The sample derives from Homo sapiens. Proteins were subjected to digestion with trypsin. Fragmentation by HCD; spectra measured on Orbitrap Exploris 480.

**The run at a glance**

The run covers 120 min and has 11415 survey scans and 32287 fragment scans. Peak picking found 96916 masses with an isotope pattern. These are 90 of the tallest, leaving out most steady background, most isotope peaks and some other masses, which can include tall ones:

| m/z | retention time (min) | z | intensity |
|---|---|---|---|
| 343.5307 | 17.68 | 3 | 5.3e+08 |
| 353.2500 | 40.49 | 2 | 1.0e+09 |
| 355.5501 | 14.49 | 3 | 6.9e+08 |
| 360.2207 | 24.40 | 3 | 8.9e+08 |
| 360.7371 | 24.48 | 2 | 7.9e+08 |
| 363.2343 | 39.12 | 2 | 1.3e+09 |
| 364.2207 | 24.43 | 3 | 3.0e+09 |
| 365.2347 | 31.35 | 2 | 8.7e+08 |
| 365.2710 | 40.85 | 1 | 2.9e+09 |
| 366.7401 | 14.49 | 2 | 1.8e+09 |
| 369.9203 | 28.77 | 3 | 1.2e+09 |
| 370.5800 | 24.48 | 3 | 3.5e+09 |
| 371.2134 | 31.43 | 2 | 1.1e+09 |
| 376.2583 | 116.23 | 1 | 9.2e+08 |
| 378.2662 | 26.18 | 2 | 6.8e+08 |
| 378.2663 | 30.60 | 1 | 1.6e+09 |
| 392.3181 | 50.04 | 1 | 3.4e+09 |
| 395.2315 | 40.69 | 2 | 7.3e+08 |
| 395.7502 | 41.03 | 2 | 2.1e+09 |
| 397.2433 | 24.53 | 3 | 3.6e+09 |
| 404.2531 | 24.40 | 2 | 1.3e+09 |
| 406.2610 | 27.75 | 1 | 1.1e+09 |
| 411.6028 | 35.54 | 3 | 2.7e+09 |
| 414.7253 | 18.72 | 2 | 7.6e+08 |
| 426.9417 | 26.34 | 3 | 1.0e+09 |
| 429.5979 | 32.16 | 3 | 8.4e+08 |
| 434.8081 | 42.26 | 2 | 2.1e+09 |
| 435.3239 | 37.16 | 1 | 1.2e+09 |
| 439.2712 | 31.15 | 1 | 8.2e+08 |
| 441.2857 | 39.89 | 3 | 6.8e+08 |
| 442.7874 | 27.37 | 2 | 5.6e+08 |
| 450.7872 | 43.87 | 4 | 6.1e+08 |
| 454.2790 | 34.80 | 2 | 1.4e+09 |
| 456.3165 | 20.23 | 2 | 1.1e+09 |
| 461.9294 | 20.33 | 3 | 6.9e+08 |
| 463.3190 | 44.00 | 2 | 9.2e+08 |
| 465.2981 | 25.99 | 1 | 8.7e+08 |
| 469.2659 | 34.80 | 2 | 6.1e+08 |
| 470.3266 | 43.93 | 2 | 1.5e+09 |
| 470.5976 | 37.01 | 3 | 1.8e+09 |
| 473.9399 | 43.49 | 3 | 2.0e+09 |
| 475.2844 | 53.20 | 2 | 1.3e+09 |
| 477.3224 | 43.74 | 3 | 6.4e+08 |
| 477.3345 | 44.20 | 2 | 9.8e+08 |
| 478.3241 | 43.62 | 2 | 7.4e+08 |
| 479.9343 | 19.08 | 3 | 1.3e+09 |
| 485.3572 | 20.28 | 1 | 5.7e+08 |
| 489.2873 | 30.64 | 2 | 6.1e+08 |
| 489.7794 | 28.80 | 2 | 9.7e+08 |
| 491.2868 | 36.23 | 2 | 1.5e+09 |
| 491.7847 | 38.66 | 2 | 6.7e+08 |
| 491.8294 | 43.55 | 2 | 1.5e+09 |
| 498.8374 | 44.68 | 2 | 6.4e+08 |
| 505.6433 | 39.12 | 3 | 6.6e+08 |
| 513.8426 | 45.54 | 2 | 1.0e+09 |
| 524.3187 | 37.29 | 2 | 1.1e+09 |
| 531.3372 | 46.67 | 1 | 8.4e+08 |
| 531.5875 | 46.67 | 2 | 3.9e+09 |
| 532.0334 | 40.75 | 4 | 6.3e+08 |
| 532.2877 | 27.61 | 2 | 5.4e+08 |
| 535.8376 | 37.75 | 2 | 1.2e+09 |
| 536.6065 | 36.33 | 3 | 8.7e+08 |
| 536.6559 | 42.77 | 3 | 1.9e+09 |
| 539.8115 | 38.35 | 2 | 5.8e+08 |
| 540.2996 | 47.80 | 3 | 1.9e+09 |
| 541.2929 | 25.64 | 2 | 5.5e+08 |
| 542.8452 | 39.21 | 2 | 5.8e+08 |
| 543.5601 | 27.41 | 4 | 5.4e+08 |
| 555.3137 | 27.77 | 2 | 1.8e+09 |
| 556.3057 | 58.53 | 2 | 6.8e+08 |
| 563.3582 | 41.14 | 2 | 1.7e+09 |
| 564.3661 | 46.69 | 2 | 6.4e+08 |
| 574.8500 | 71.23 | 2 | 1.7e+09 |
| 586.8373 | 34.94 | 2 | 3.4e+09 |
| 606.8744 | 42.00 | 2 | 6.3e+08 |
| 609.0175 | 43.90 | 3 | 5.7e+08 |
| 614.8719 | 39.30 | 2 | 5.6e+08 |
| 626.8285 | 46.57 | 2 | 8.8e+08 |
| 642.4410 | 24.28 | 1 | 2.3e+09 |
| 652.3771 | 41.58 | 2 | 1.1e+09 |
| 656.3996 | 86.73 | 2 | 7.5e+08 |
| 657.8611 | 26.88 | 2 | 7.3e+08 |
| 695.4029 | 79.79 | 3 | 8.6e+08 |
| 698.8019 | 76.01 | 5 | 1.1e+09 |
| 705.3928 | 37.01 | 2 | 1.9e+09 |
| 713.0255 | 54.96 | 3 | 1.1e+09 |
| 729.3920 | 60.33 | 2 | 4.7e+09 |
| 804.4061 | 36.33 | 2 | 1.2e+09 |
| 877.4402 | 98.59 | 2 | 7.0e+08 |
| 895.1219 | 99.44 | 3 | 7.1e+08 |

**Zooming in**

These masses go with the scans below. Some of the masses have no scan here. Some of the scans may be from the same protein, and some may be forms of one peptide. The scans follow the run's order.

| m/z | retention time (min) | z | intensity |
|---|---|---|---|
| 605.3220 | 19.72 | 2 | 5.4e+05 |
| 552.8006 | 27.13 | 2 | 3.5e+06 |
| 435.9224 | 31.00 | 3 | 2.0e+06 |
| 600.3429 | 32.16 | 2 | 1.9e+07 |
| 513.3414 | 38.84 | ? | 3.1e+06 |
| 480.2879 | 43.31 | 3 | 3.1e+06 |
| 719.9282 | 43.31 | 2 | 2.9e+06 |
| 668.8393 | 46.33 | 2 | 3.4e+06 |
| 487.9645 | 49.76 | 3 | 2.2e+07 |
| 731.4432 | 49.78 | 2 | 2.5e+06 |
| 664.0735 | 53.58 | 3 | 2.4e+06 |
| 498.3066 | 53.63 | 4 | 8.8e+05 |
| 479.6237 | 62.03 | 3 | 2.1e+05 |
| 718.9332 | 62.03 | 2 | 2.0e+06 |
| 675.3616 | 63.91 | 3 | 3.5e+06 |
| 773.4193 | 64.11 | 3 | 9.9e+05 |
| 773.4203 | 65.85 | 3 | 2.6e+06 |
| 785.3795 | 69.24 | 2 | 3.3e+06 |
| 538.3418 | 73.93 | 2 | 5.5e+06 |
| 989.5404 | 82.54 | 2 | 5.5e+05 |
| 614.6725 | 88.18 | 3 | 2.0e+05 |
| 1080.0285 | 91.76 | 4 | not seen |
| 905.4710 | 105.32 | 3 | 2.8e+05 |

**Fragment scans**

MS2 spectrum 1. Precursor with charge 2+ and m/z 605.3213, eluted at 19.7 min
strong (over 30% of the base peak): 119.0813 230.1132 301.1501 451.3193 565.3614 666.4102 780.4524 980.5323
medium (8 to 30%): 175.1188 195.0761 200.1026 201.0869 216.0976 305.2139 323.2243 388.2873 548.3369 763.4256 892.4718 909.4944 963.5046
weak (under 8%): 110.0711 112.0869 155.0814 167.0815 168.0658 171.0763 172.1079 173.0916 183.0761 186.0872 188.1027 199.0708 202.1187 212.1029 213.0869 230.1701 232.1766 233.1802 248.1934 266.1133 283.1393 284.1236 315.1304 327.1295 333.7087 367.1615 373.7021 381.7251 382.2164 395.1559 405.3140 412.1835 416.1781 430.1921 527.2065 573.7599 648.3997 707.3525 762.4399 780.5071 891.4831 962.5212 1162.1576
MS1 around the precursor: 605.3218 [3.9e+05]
Peptide: TQAENTNK(tmtpro)
Match confidence: 0.99
Other contenders: none
From: B-cell receptor-associated protein 29 (BCAP29, Q9UHQ4)
Matched peaks: 172.1079 is int(QA-CO), 173.0916 is int(AE-CO), 183.0761 is int(AE-H2O), 188.1027 is int(NT-CO), 200.1026 is int(QA), 201.0869 is int(AE), 202.1187 is a_2, 212.1029 is b_2-H2O, 213.0869 is b_2-NH3, 216.0976 is int(NT), 230.1132 is b_2, 283.1393 is b_3-H2O, 284.1236 is b_3-NH3, 301.1501 is b_3, 305.2139 is whole tag, 315.1304 is int(AEN), 381.7251 is y_4-H2O^2, 382.2164 is y_4-NH3^2, 412.1835 is b_4-H2O, 416.1781 is int(AENT), 430.1921 is b_4, 451.3193 is y_1, 527.2065 is b_5-NH3, 548.3369 is y_2-NH3, 565.3614 is y_2, 648.3997 is y_3-H2O, 666.4102 is y_3, 762.4399 is y_4-H2O, 763.4256 is y_4-NH3, 780.4524 is y_4, 891.4831 is y_5-H2O, 892.4718 is y_5-NH3, 909.4944 is y_5, 962.5212 is y_6-H2O, 963.5046 is y_6-NH3, 980.5323 is y_6

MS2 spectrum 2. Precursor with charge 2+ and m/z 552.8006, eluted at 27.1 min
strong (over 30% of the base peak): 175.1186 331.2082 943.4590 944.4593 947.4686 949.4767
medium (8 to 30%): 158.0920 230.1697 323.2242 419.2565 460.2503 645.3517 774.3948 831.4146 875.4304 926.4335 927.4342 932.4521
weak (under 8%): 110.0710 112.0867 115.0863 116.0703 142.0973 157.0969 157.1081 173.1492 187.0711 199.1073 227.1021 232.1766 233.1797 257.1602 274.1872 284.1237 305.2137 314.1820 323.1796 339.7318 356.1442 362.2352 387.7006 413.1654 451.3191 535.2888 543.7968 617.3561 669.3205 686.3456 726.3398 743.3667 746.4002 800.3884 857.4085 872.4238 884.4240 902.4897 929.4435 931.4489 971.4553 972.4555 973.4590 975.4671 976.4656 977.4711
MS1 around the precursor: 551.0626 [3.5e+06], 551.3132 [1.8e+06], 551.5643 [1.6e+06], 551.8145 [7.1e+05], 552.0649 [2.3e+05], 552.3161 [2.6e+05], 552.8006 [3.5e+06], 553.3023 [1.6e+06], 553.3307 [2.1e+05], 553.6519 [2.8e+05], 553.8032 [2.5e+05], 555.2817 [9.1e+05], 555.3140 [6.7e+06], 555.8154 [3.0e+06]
Peptide: (tmtpro)-GGPEEGVR
Match confidence: 0.99
Other contenders: none
From: Nuclear receptor coactivator 5 (NCOA5, Q9HCD5)
Matched peaks: 112.0867 is imm(R-NH3), 157.1081 is y_1-H2O, 158.0920 is y_1-NH3, 175.1186 is y_1, 257.1602 is y_2-NH3, 274.1872 is y_2, 284.1237 is int(GPE), 305.2137 is whole tag, 314.1820 is y_3-NH3, 331.2082 is y_3, 356.1442 is int(PEE), 362.2352 is b_1, 413.1654 is int(GPEE), 419.2565 is b_2, 460.2503 is y_4, 543.7968 is prec-H2O^2, 617.3561 is a_4, 645.3517 is b_4, 669.3205 is y_6-NH3, 686.3456 is y_6, 726.3398 is y_7-NH3, 743.3667 is y_7, 746.4002 is a_5, 774.3948 is b_5, 831.4146 is b_6

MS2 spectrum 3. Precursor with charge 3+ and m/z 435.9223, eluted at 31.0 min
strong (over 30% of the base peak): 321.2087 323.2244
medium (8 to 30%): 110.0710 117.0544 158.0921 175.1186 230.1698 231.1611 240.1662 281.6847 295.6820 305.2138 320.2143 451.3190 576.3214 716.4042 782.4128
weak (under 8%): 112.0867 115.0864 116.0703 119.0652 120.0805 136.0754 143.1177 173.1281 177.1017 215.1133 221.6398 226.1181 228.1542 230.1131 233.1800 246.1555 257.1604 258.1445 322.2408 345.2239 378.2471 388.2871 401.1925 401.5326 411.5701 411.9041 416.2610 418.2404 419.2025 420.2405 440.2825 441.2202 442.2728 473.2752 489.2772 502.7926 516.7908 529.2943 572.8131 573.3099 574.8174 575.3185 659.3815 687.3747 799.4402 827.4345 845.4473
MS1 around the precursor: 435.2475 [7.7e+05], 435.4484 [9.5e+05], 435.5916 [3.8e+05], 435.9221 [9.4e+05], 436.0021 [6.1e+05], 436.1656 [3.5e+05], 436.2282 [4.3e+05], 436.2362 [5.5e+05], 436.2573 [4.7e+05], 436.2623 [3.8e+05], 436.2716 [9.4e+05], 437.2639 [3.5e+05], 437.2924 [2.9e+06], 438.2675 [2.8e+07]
Peptide: (tmtpro)-RQ(deam)GGLAGSVR
Match confidence: 0.99
Other contenders: none
From: Caveolae-associated protein 3 (CAVIN3, Q969G5)
Matched peaks: 112.0867 is imm(R-NH3), 158.0921 is y_1-NH3, 175.1186 is y_1, 231.1611 is b_1^2, 257.1604 is y_2-NH3, 295.6820 is b_2^2, 305.2138 is whole tag, 418.2404 is y_4, 473.2752 is b_7^2, 489.2772 is y_5, 516.7908 is b_8^2, 659.3815 is y_7, 687.3747 is b_4-NH3, 716.4042 is y_8, 827.4345 is y_9-H2O, 845.4473 is y_9

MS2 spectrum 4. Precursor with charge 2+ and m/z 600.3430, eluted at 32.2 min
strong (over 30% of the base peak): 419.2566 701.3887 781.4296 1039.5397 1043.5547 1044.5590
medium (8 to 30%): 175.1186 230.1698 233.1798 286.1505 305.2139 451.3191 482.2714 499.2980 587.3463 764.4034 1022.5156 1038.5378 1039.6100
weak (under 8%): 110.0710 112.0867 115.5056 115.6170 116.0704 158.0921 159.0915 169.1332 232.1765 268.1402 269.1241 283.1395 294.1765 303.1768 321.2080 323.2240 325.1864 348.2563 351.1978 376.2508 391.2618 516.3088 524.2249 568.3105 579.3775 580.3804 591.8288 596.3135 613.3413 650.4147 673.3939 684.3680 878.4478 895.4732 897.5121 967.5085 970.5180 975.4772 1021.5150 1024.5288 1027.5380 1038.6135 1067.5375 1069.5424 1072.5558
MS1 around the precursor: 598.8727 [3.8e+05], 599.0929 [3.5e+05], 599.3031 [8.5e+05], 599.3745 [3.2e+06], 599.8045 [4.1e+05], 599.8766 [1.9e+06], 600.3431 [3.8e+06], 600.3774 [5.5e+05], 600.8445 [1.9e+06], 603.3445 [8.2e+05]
Peptide: (tmtpro)-NPANPVQR
Match confidence: 0.99
Other contenders: none
From: Haptoglobin (HP, P00738) (or a close relative)
Matched peaks: 112.0867 is imm(R-NH3), 158.0921 is y_1-NH3, 175.1186 is y_1, 283.1395 is int(PAN), 286.1505 is y_2-NH3, 303.1768 is y_2, 305.2139 is whole tag, 325.1864 is int(PVQ), 391.2618 is a_1, 419.2566 is b_1, 482.2714 is y_4-NH3, 499.2980 is y_4, 516.3088 is b_2, 587.3463 is b_3, 591.8288 is prec-NH3^2, 596.3135 is y_5-NH3, 613.3413 is y_5, 673.3939 is a_4, 701.3887 is b_4, 764.4034 is y_7-NH3, 781.4296 is y_7, 897.5121 is b_6

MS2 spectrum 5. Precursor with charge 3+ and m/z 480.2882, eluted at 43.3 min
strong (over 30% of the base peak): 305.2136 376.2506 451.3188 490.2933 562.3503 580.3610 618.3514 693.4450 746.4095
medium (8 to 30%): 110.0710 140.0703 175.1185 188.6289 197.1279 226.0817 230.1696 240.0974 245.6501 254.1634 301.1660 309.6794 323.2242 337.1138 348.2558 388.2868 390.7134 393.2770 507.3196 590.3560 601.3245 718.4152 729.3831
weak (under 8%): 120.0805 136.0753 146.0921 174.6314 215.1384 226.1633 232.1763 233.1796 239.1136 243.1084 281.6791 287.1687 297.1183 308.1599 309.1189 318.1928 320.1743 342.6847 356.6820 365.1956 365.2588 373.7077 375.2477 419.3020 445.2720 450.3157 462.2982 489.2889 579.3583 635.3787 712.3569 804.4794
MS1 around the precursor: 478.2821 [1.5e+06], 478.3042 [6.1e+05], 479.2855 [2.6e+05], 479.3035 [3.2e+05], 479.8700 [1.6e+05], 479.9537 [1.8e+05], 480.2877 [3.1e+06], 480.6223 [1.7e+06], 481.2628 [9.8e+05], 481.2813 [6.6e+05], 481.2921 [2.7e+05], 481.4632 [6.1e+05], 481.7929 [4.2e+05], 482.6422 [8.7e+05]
Peptide: (tmtpro)-ANQQLEK(tmtpro)
Match confidence: 0.99
Other contenders: none
From: Ras GTPase-activating-like protein IQGAP2 (IQGAP2, Q13576)
Matched peaks: 226.1633 is y_1^2, 243.1084 is int(NQ), 281.6791 is y_2-H2O^2, 305.2136 is whole tag, 348.2558 is a_1, 376.2506 is b_1, 451.3188 is y_1, 462.2982 is a_2, 490.2933 is b_2, 562.3503 is y_2-H2O, 580.3610 is y_2, 590.3560 is a_3, 601.3245 is b_3-NH3, 618.3514 is b_3, 693.4450 is y_3, 718.4152 is a_4, 729.3831 is b_4-NH3, 746.4095 is b_4, 804.4794 is y_4-NH3

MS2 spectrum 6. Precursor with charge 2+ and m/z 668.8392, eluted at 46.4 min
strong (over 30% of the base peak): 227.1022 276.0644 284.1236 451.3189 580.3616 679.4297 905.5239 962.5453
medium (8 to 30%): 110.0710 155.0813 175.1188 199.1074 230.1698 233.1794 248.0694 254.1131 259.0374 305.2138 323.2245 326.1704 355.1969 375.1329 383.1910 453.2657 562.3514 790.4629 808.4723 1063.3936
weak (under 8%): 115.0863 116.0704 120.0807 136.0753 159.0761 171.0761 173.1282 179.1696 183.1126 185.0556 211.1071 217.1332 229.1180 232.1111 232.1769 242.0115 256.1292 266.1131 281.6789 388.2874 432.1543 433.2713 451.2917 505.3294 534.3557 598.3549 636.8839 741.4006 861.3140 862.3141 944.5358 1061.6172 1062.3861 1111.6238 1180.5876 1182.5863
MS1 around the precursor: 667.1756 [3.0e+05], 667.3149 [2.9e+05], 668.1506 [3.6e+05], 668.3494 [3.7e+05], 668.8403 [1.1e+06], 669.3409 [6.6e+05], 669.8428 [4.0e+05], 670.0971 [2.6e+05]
Peptide: DC(cam)VGPEVEK(tmtpro)
Match confidence: 0.99
Other contenders: none
From: Phosphoglycerate kinase 1 (PGK1, P00558)
Matched peaks: 155.0813 is int(GP), 199.1074 is int(PE-CO), 211.1071 is int(EV-H2O), 227.1022 is int(PE), 229.1180 is int(EV), 248.0694 is a_2, 266.1131 is int(GPE-H2O), 276.0644 is b_2, 284.1236 is int(GPE), 305.2138 is whole tag, 326.1704 is int(PEV), 375.1329 is b_3, 383.1910 is int(VGPE), 432.1543 is b_4, 451.3189 is y_1, 453.2657 is y_5^2, 562.3514 is y_2-H2O, 580.3616 is y_2, 679.4297 is y_3, 790.4629 is y_4-H2O, 808.4723 is y_4, 905.5239 is y_5, 944.5358 is y_6-H2O, 962.5453 is y_6, 1061.6172 is y_7

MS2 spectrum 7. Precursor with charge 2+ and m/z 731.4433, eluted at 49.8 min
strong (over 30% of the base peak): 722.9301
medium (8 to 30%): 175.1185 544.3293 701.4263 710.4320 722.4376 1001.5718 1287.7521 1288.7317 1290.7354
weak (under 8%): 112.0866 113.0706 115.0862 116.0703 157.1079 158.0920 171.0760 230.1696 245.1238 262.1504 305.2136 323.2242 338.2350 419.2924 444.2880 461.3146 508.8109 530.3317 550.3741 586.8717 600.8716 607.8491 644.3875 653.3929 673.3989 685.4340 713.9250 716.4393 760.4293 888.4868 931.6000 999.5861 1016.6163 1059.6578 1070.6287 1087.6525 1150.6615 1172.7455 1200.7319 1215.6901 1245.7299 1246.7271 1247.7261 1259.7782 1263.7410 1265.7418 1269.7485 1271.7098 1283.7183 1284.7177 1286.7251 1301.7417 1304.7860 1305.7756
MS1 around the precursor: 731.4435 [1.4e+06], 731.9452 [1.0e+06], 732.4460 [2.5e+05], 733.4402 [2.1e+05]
Peptide: (tmtpro)-RIQSGLGALSR
Match confidence: 0.99
Other contenders: none
From: Caveolae-associated protein 3 (CAVIN3, Q969G5)
Matched peaks: 112.0866 is imm(R-NH3), 157.1079 is y_1-H2O, 158.0920 is y_1-NH3, 175.1185 is y_1, 245.1238 is y_2-NH3, 262.1504 is y_2, 305.2136 is whole tag, 461.3146 is b_1, 508.8109 is b_7^2, 544.3293 is b_8^2, 600.8716 is b_9^2, 644.3875 is b_10^2, 673.3989 is y_7, 685.4340 is b_3-NH3, 722.4376 is prec-H2O^2, 722.9301 is prec-NH3^2, 760.4293 is y_8, 888.4868 is y_9, 999.5861 is b_7-NH3, 1001.5718 is y_10, 1016.6163 is b_7, 1059.6578 is a_8, 1070.6287 is b_8-NH3, 1087.6525 is b_8, 1172.7455 is a_9, 1200.7319 is b_9, 1269.7485 is b_10-H2O

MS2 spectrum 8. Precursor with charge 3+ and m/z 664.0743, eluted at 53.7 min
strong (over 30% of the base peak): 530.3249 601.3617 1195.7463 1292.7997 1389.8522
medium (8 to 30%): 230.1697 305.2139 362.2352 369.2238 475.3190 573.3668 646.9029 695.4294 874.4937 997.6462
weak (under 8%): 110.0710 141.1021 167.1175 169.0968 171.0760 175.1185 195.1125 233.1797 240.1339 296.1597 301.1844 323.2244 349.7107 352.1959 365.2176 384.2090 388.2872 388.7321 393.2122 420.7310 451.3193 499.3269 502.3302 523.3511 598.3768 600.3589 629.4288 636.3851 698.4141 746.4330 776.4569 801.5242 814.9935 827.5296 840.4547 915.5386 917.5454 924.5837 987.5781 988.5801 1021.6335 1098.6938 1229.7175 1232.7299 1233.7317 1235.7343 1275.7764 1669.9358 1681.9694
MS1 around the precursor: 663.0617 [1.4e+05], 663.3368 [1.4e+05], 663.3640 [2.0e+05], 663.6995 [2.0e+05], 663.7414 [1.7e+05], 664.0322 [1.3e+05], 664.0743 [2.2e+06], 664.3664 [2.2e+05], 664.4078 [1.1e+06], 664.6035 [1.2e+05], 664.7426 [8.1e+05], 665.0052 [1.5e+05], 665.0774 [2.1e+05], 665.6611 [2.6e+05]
Peptide: (tmtpro)-GPAAPPPTPVK(tmtpro)PPR
Match confidence: 0.99
Other contenders: none
From: Caveolae-associated protein 3 (CAVIN3, Q969G5)
Matched peaks: 141.1021 is int(PA-CO), 167.1175 is int(PP-CO), 169.0968 is int(PA), 175.1185 is y_1, 195.1125 is int(PP), 240.1339 is int(PAA), 296.1597 is int(PPT), 305.2139 is whole tag, 352.1959 is y_3-NH3, 362.2352 is b_1, 369.2238 is y_3, 393.2122 is int(PPPT), 499.3269 is y_6^2, 502.3302 is a_3, 530.3249 is b_3, 573.3668 is a_4, 598.3768 is y_8^2, 601.3617 is b_4, 629.4288 is int(PVK(tmtpro)), 646.9029 is y_9^2, 695.4294 is y_10^2, 698.4141 is b_5, 801.5242 is y_4, 814.9935 is y_13^2, 827.5296 is int(PTPVK(tmtpro)), 924.5837 is int(PPTPVK(tmtpro)), 997.6462 is y_6, 1098.6938 is y_7, 1195.7463 is y_8, 1275.7764 is y_9-NH3, 1292.7997 is y_9, 1389.8522 is y_10

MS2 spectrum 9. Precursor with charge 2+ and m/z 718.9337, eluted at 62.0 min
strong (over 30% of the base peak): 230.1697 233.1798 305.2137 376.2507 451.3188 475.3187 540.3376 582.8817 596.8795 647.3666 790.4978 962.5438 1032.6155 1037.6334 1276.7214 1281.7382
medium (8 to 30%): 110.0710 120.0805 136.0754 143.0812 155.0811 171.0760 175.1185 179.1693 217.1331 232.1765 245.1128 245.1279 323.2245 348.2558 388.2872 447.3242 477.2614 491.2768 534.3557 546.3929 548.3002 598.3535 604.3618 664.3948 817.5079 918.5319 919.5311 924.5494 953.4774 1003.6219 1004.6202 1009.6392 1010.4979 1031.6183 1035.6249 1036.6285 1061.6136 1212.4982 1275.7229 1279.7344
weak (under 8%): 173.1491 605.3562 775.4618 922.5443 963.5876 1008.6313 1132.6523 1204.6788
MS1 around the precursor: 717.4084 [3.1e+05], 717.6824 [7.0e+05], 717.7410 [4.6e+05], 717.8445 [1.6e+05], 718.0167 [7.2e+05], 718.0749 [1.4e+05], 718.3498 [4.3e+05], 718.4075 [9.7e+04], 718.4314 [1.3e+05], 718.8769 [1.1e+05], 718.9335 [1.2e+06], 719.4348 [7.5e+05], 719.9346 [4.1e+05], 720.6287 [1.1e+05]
Peptide: (tmtpro)-AVGDK(tmtpro)LPE
Match confidence: 0.95
Other contenders: none
From: Haptoglobin (HP, P00738) (or a close relative)
Matched peaks: 245.1128 is y_2, 305.2137 is whole tag, 348.2558 is a_1, 376.2507 is b_1, 447.3242 is a_2, 475.3187 is b_2, 540.3376 is b_5^2, 596.8795 is b_6^2, 605.3562 is int(GDK(tmtpro)), 647.3666 is b_4, 790.4978 is y_4, 962.5438 is y_6, 1061.6136 is y_7

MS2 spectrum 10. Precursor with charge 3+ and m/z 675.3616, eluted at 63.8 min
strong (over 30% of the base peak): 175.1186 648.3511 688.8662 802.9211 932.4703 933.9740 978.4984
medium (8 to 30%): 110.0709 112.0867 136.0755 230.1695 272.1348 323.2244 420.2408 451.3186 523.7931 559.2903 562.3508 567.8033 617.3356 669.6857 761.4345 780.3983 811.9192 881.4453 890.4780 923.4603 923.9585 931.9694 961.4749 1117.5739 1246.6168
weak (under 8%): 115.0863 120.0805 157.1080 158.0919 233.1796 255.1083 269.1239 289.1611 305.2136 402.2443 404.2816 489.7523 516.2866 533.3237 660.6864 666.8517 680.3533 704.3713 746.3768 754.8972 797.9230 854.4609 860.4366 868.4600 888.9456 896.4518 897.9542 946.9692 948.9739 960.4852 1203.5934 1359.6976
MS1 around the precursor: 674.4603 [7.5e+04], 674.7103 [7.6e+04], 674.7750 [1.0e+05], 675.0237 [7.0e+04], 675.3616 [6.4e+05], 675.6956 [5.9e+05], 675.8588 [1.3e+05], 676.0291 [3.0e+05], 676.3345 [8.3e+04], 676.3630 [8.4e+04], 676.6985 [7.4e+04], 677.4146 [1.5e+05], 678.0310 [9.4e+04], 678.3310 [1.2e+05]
Peptide: (tmtpro)-N(deam)LDIERPTYTNLNR
Match confidence: 0.99
Other contenders: none
From: Tubulin alpha-1B chain (TUBA1B, P68363) (or a close relative)
Matched peaks: 112.0867 is imm(R-NH3), 136.0755 is imm(Y), 157.1080 is y_1-H2O, 158.0919 is y_1-NH3, 175.1186 is y_1, 272.1348 is y_2-NH3, 289.1611 is y_2, 305.2136 is whole tag, 402.2443 is y_3, 420.2408 is b_1, 489.7523 is y_8^2, 516.2866 is y_4, 523.7931 is b_6^2, 533.3237 is b_2, 559.2903 is y_9-NH3^2, 567.8033 is y_9^2, 617.3356 is y_5, 648.3511 is b_3, 669.6857 is prec-NH3^3, 680.3533 is y_11-NH3^2, 688.8662 is y_11^2, 704.3713 is b_9^2, 746.3768 is y_12^2, 754.8972 is b_10^2, 761.4345 is b_4, 780.3983 is y_6, 802.9211 is y_13^2, 811.9192 is b_11^2, 868.4600 is b_12^2, 881.4453 is y_7, 890.4780 is b_5, 960.4852 is y_8-H2O, 961.4749 is y_8-NH3, 978.4984 is y_8, 1117.5739 is y_9-NH3, 1246.6168 is y_10-NH3, 1359.6976 is y_11-NH3

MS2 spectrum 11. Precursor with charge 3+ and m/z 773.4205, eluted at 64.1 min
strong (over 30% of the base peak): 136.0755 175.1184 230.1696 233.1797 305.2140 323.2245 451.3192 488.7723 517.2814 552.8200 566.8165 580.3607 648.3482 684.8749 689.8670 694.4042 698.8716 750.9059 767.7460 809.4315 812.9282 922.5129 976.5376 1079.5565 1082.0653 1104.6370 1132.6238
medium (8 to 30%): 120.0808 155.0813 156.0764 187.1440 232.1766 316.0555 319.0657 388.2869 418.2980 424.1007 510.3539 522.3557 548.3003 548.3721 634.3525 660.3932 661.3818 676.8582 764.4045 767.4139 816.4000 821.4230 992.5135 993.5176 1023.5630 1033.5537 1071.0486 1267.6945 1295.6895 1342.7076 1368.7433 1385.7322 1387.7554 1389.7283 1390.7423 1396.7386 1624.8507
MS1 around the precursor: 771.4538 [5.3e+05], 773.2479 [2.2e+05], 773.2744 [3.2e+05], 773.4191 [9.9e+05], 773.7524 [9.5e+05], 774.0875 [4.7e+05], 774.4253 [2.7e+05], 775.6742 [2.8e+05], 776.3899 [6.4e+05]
Peptide: (tmtpro)-LRTEGDGVYTLN(deam)NEK(tmtpro)
Match confidence: 0.99
Other contenders: none
From: Haptoglobin (HP, P00738)
Matched peaks: 136.0755 is imm(Y), 305.2140 is whole tag, 418.2980 is b_1, 451.3192 is y_1, 488.7723 is b_6^2, 517.2814 is b_7^2, 566.8165 is b_8^2, 580.3607 is y_2, 648.3482 is b_9^2, 689.8670 is b_10-H2O^2, 694.4042 is y_3, 698.8716 is b_10^2, 767.4139 is prec-H2O^3, 767.7460 is prec-NH3^3, 809.4315 is y_4, 812.9282 is b_12^2, 922.5129 is y_5, 976.5376 is b_6, 1023.5630 is y_6, 1033.5537 is b_7, 1104.6370 is a_8, 1132.6238 is b_8, 1267.6945 is y_8-H2O, 1295.6895 is b_9, 1342.7076 is y_9, 1368.7433 is a_10, 1396.7386 is b_10, 1624.8507 is b_12

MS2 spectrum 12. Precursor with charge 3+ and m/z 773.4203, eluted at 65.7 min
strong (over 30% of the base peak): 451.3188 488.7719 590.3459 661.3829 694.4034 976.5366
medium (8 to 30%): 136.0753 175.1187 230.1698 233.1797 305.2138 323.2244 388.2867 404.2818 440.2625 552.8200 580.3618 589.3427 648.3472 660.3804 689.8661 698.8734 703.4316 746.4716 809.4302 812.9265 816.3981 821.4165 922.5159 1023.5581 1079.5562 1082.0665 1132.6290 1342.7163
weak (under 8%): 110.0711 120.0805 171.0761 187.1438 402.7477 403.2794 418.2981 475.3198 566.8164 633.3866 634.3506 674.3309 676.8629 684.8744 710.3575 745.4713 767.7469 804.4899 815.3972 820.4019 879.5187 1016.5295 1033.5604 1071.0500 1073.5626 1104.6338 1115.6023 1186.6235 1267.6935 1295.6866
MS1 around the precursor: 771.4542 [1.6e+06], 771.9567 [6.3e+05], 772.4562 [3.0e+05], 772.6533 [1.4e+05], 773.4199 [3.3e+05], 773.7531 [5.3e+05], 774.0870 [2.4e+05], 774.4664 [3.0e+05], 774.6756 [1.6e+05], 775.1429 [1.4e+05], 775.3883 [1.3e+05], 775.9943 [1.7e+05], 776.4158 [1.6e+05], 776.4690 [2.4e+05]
The same precursor as scan 11, but 2 min later. The peaks in common include that scan's b_12^2, y_1, y_2, y_3, y_4, y_5, y_6 and y_9.
Peptide: (tmtpro)-LRTEGDGVYTLN(deam)NEK(tmtpro)
Match confidence: 0.99
Other contenders: none
From: Haptoglobin (HP, P00738)
Matched peaks: 136.0753 is imm(Y), 305.2138 is whole tag, 402.7477 is b_4^2, 418.2981 is b_1, 451.3188 is y_1, 488.7719 is b_6^2, 566.8164 is b_8^2, 580.3618 is y_2, 634.3506 is y_8-H2O^2, 648.3472 is b_9^2, 689.8661 is b_10-H2O^2, 694.4034 is y_3, 698.8734 is b_10^2, 767.7469 is prec-NH3^3, 804.4899 is b_4, 809.4302 is y_4, 812.9265 is b_12^2, 922.5159 is y_5, 976.5366 is b_6, 1016.5295 is b_7-NH3, 1023.5581 is y_6, 1033.5604 is b_7, 1104.6338 is a_8, 1115.6023 is b_8-NH3, 1132.6290 is b_8, 1186.6235 is y_7, 1267.6935 is y_8-H2O, 1295.6866 is b_9, 1342.7163 is y_9

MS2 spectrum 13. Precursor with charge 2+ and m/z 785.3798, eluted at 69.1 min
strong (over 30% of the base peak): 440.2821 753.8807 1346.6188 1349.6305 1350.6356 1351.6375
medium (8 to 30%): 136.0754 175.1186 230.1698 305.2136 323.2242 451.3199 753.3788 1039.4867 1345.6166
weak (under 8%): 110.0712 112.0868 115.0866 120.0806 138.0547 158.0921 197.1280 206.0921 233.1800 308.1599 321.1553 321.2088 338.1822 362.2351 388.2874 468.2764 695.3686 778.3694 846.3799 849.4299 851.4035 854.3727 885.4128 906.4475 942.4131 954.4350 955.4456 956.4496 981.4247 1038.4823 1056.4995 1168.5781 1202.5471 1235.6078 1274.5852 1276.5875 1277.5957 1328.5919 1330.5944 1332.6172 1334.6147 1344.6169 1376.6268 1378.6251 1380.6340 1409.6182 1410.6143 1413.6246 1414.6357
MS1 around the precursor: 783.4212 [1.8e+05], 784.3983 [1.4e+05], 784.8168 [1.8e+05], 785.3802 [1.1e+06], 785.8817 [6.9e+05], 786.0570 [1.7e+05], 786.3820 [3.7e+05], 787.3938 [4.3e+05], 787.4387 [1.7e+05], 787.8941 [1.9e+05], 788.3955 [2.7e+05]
Peptide: (tmtpro)-YM(ox)AC(cam)C(cam)LLYR
Match confidence: 0.80
Other contenders: none
From: Tubulin alpha-1B chain (TUBA1B, P68363) (or a close relative), if the peptide is right
Matched peaks: 112.0868 is imm(R-NH3), 136.0754 is imm(Y), 158.0921 is y_1-NH3, 175.1186 is y_1, 305.2136 is whole tag, 321.1553 is y_2-NH3, 338.1822 is y_2, 440.2821 is a_1, 468.2764 is b_1, 753.3788 is prec-CH4SO^2, 846.3799 is b_4, 942.4131 is b_5-CH4SO, 955.4456 is y_7, 1038.4823 is y_8-CH4SO, 1168.5781 is b_7-CH4SO

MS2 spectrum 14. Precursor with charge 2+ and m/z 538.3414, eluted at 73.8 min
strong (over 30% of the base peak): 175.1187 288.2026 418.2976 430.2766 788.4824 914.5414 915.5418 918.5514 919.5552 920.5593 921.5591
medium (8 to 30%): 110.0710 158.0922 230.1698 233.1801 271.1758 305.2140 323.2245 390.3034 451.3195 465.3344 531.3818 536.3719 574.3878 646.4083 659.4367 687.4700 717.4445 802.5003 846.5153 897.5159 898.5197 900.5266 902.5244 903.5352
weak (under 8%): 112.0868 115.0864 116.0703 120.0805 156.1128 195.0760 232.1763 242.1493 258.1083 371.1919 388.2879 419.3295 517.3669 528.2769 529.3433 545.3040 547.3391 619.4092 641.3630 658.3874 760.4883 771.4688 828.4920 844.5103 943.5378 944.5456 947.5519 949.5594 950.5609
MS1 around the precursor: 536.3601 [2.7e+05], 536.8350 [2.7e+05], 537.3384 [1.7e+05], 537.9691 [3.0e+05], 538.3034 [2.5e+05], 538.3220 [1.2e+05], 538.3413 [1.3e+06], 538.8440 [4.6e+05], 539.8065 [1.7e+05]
Peptide: (tmtpro)-IIDAALR
Match confidence: 0.90
Other contenders: none
From: Cytochrome c oxidase subunit 5A, mitochondrial (COX5A, P20674)
Matched peaks: 112.0868 is imm(R-NH3), 158.0922 is y_1-NH3, 175.1187 is y_1, 258.1083 is int(DAA), 271.1758 is y_2-NH3, 288.2026 is y_2, 305.2140 is whole tag, 371.1919 is int(IDAA), 390.3034 is a_1, 418.2976 is b_1, 430.2766 is y_4, 528.2769 is y_5-NH3, 531.3818 is b_2, 545.3040 is y_5, 641.3630 is y_6-NH3, 646.4083 is b_3, 658.3874 is y_6, 717.4445 is b_4, 760.4883 is a_5, 788.4824 is b_5

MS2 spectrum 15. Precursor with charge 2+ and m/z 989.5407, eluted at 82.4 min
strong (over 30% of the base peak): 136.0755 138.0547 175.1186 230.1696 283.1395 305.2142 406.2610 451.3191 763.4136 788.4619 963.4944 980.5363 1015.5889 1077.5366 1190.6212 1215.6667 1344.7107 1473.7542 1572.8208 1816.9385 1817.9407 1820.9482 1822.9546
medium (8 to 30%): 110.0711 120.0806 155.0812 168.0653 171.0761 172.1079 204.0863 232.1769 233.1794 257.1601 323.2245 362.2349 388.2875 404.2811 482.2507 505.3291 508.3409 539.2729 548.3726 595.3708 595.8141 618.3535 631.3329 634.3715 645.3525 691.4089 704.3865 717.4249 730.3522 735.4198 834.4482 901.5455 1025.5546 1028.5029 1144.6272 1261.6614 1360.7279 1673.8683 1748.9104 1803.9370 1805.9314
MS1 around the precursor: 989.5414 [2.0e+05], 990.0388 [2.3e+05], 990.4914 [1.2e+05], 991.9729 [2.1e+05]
Peptide: (tmtpro)-TVEEAENIAVTSGVVR
Match confidence: 0.99
Other contenders: none
From: Gamma-synuclein (SNCG, O76070)
Matched peaks: 175.1186 is y_1, 257.1601 is y_2-NH3, 305.2142 is whole tag, 406.2610 is b_1, 505.3291 is b_2, 618.3535 is y_6, 634.3715 is b_3, 717.4249 is y_7, 735.4198 is a_4, 763.4136 is b_4, 788.4619 is y_8, 834.4482 is b_5, 901.5455 is y_9, 963.4944 is b_6, 980.5363 is prec-H2O^2, 1015.5889 is y_10, 1077.5366 is b_7, 1144.6272 is y_11, 1190.6212 is b_8, 1215.6667 is y_12, 1261.6614 is b_9, 1344.7107 is y_13, 1360.7279 is b_10, 1473.7542 is y_14, 1572.8208 is y_15

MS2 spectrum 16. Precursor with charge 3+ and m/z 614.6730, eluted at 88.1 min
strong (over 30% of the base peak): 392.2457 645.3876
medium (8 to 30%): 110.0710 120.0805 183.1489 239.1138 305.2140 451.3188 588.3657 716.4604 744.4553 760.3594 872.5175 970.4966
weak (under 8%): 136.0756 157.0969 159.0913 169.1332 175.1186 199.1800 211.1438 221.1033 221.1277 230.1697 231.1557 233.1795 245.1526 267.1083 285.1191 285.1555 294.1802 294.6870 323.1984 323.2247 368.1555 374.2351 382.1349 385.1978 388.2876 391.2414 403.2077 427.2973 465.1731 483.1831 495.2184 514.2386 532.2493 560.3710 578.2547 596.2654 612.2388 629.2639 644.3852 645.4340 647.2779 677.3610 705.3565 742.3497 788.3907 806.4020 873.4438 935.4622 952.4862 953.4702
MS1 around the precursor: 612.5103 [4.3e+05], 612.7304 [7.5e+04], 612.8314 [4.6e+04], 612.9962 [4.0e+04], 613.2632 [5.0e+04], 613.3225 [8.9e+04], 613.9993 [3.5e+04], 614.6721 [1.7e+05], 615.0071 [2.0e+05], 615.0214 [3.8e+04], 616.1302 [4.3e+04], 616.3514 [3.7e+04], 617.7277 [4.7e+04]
Peptide: (tmtpro)-SPVGVQPILNEHTF
Match confidence: 0.99
Other contenders: none
From: Haptoglobin (HP, P00738) (or a close relative)
Matched peaks: 110.0710 is imm(H), 120.0805 is imm(F), 157.0969 is int(VG), 183.1489 is int(PI-CO), 211.1438 is int(PI), 221.1033 is int(HT-H2O), 239.1138 is int(HT), 267.1083 is int(EH), 285.1555 is int(GVQ), 305.2140 is whole tag, 368.1555 is int(EHT), 392.2457 is b_1, 560.3710 is a_3, 588.3657 is b_3, 629.2639 is y_5-H2O, 645.3876 is b_4, 647.2779 is y_5, 677.3610 is y_12^2, 716.4604 is a_5, 742.3497 is y_6-H2O, 744.4553 is b_5, 760.3594 is y_6, 872.5175 is b_6, 873.4438 is y_7, 952.4862 is y_8-H2O, 953.4702 is y_8-NH3, 970.4966 is y_8

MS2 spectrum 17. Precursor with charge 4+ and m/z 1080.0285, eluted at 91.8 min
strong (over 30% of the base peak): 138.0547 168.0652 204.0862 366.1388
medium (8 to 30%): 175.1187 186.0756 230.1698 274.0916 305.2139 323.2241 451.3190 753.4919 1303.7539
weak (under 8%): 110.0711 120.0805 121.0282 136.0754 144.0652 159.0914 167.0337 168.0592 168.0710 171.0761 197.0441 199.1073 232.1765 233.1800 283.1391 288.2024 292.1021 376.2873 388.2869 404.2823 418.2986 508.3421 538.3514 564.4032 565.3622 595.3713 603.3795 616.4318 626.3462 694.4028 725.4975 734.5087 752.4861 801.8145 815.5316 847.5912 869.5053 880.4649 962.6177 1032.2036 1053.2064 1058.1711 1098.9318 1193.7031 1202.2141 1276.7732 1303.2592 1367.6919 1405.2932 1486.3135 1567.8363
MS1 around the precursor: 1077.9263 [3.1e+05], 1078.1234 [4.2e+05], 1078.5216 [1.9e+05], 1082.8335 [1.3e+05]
Peptide: (tmtpro)-VVLHPN(HexNAc4Hex5NeuAc1)YSQVDIGLIK(tmtpro)
Match confidence: 0.90
Other contenders: none
From: Haptoglobin (HP, P00738)
Matched peaks: 110.0711 is imm(H), 136.0754 is imm(Y), 138.0547 is HexNAc fragment, 144.0652 is HexNAc fragment, 168.0652 is HexNAc-2H2O, 186.0756 is HexNAc-H2O, 204.0862 is HexNAc, 274.0916 is NeuAc-H2O, 292.1021 is NeuAc, 305.2139 is whole tag, 366.1388 is HexHexNAc, 376.2873 is a_1, 404.2823 is b_1, 451.3190 is y_1, 564.4032 is y_2, 595.3713 is y_8^2, 616.4318 is b_3, 725.4975 is a_4, 734.5087 is y_4, 753.4919 is b_4, 801.8145 is Y0^3, 847.5912 is y_5, 869.5053 is Y1^3, 962.6177 is y_6, 1202.2141 is Y0^2, 1276.7732 is y_9, 1303.7539 is Y1^2, 1405.2932 is Y2^2, 1486.3135 is Y3^2

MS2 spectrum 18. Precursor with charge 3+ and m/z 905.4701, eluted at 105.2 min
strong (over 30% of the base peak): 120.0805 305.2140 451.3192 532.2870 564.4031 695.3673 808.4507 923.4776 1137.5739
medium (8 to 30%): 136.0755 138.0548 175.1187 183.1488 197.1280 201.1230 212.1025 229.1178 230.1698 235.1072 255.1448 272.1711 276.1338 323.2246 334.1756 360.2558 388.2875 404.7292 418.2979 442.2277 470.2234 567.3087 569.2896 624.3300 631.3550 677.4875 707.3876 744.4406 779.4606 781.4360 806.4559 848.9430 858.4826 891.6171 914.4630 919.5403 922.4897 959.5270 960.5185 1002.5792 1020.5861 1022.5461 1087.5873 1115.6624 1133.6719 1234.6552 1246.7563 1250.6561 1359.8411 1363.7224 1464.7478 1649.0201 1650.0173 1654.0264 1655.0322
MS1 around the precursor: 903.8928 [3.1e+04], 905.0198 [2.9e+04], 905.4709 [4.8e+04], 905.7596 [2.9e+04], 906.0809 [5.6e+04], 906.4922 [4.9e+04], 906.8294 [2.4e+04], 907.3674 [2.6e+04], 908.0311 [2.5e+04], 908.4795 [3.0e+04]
Peptide: (tmtpro)-FDGALN(deam)VDLTEFQTNLVPYPR
Match confidence: 0.99
Other contenders: none
From: Tubulin alpha-1B chain (TUBA1B, P68363) (or a close relative)
Matched peaks: 120.0805 is imm(F), 136.0755 is imm(Y), 175.1187 is y_1, 197.1280 is int(VP), 201.1230 is int(LN(deam)-CO), 229.1178 is int(LN(deam)), 255.1448 is y_2-NH3, 272.1711 is y_2, 276.1338 is int(FQ), 305.2140 is whole tag, 532.2870 is y_4, 567.3087 is b_2, 624.3300 is b_3, 631.3550 is y_5, 695.3673 is b_4, 744.4406 is y_6, 808.4507 is b_5, 858.4826 is y_7, 923.4776 is b_6, 959.5270 is y_8, 1022.5461 is b_7, 1087.5873 is y_9, 1137.5739 is b_8, 1234.6552 is y_10, 1250.6561 is b_9, 1464.7478 is y_12

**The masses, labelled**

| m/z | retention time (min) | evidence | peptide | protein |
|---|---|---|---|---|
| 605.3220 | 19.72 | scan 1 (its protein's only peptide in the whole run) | TQAENTNK(tmtpro) | BCAP29 (rests on one peptide) |
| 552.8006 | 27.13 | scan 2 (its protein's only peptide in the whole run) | (tmtpro)-GGPEEGVR | NCOA5 (rests on one peptide) |
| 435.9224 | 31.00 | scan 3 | (tmtpro)-RQ(deam)GGLAGSVR | CAVIN3 |
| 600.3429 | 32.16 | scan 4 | (tmtpro)-NPANPVQR | HP (or a close relative) |
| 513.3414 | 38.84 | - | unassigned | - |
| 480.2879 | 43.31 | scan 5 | (tmtpro)-ANQQLEK(tmtpro) | IQGAP2 |
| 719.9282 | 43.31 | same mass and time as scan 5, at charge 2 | (tmtpro)-ANQQLEK(tmtpro) | IQGAP2 |
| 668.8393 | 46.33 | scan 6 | DC(cam)VGPEVEK(tmtpro) | PGK1 |
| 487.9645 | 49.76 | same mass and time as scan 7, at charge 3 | (tmtpro)-RIQSGLGALSR | CAVIN3 |
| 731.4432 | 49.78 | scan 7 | (tmtpro)-RIQSGLGALSR | CAVIN3 |
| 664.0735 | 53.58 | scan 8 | (tmtpro)-GPAAPPPTPVK(tmtpro)PPR | CAVIN3 |
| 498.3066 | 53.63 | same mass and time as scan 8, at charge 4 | (tmtpro)-GPAAPPPTPVK(tmtpro)PPR | CAVIN3 |
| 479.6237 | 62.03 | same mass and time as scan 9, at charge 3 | (tmtpro)-AVGDK(tmtpro)LPE | HP (or a close relative) |
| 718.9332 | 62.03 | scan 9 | (tmtpro)-AVGDK(tmtpro)LPE | HP (or a close relative) |
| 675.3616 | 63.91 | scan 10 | (tmtpro)-N(deam)LDIERPTYTNLNR | TUBA1B (or a close relative) |
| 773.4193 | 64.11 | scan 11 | (tmtpro)-LRTEGDGVYTLN(deam)NEK(tmtpro) | HP |
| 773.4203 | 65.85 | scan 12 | (tmtpro)-LRTEGDGVYTLN(deam)NEK(tmtpro) | HP |
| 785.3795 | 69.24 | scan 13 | (tmtpro)-YM(ox)AC(cam)C(cam)LLYR (uncertain) | TUBA1B (or a close relative), if the peptide is right |
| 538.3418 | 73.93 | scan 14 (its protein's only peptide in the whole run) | (tmtpro)-IIDAALR | COX5A (rests on one peptide) |
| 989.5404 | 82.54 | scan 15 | (tmtpro)-TVEEAENIAVTSGVVR | SNCG |
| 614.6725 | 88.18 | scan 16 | (tmtpro)-SPVGVQPILNEHTF | HP (or a close relative) |
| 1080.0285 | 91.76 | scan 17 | (tmtpro)-VVLHPN(HexNAc4Hex5NeuAc1)YSQVDIGLIK(tmtpro) | HP |
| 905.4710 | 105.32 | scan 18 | (tmtpro)-FDGALN(deam)VDLTEFQTNLVPYPR | TUBA1B (or a close relative) |

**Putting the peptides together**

- Scans 3, 7 and 8: 3 peptides of Caveolae-associated protein 3 (CAVIN3, Q969G5). These scans cover residues 49-69 and 198-211 of its 261 residues.
- Scans 4, 9, 11, 12, 16 and 17: 5 peptides of Haptoglobin (HP, P00738). These scans cover residues 78-85, 117-131, 154-161, 236-251 and 326-339 of its 406 residues. 3 of the peptides could also come from a close relative.
- Scans 10 and 18: 2 peptides of Tubulin alpha-1B chain (TUBA1B, P68363). These scans cover residues 216-229 and 244-264 of its 451 residues. Each could also come from a close relative. Scan 13 may belong here too.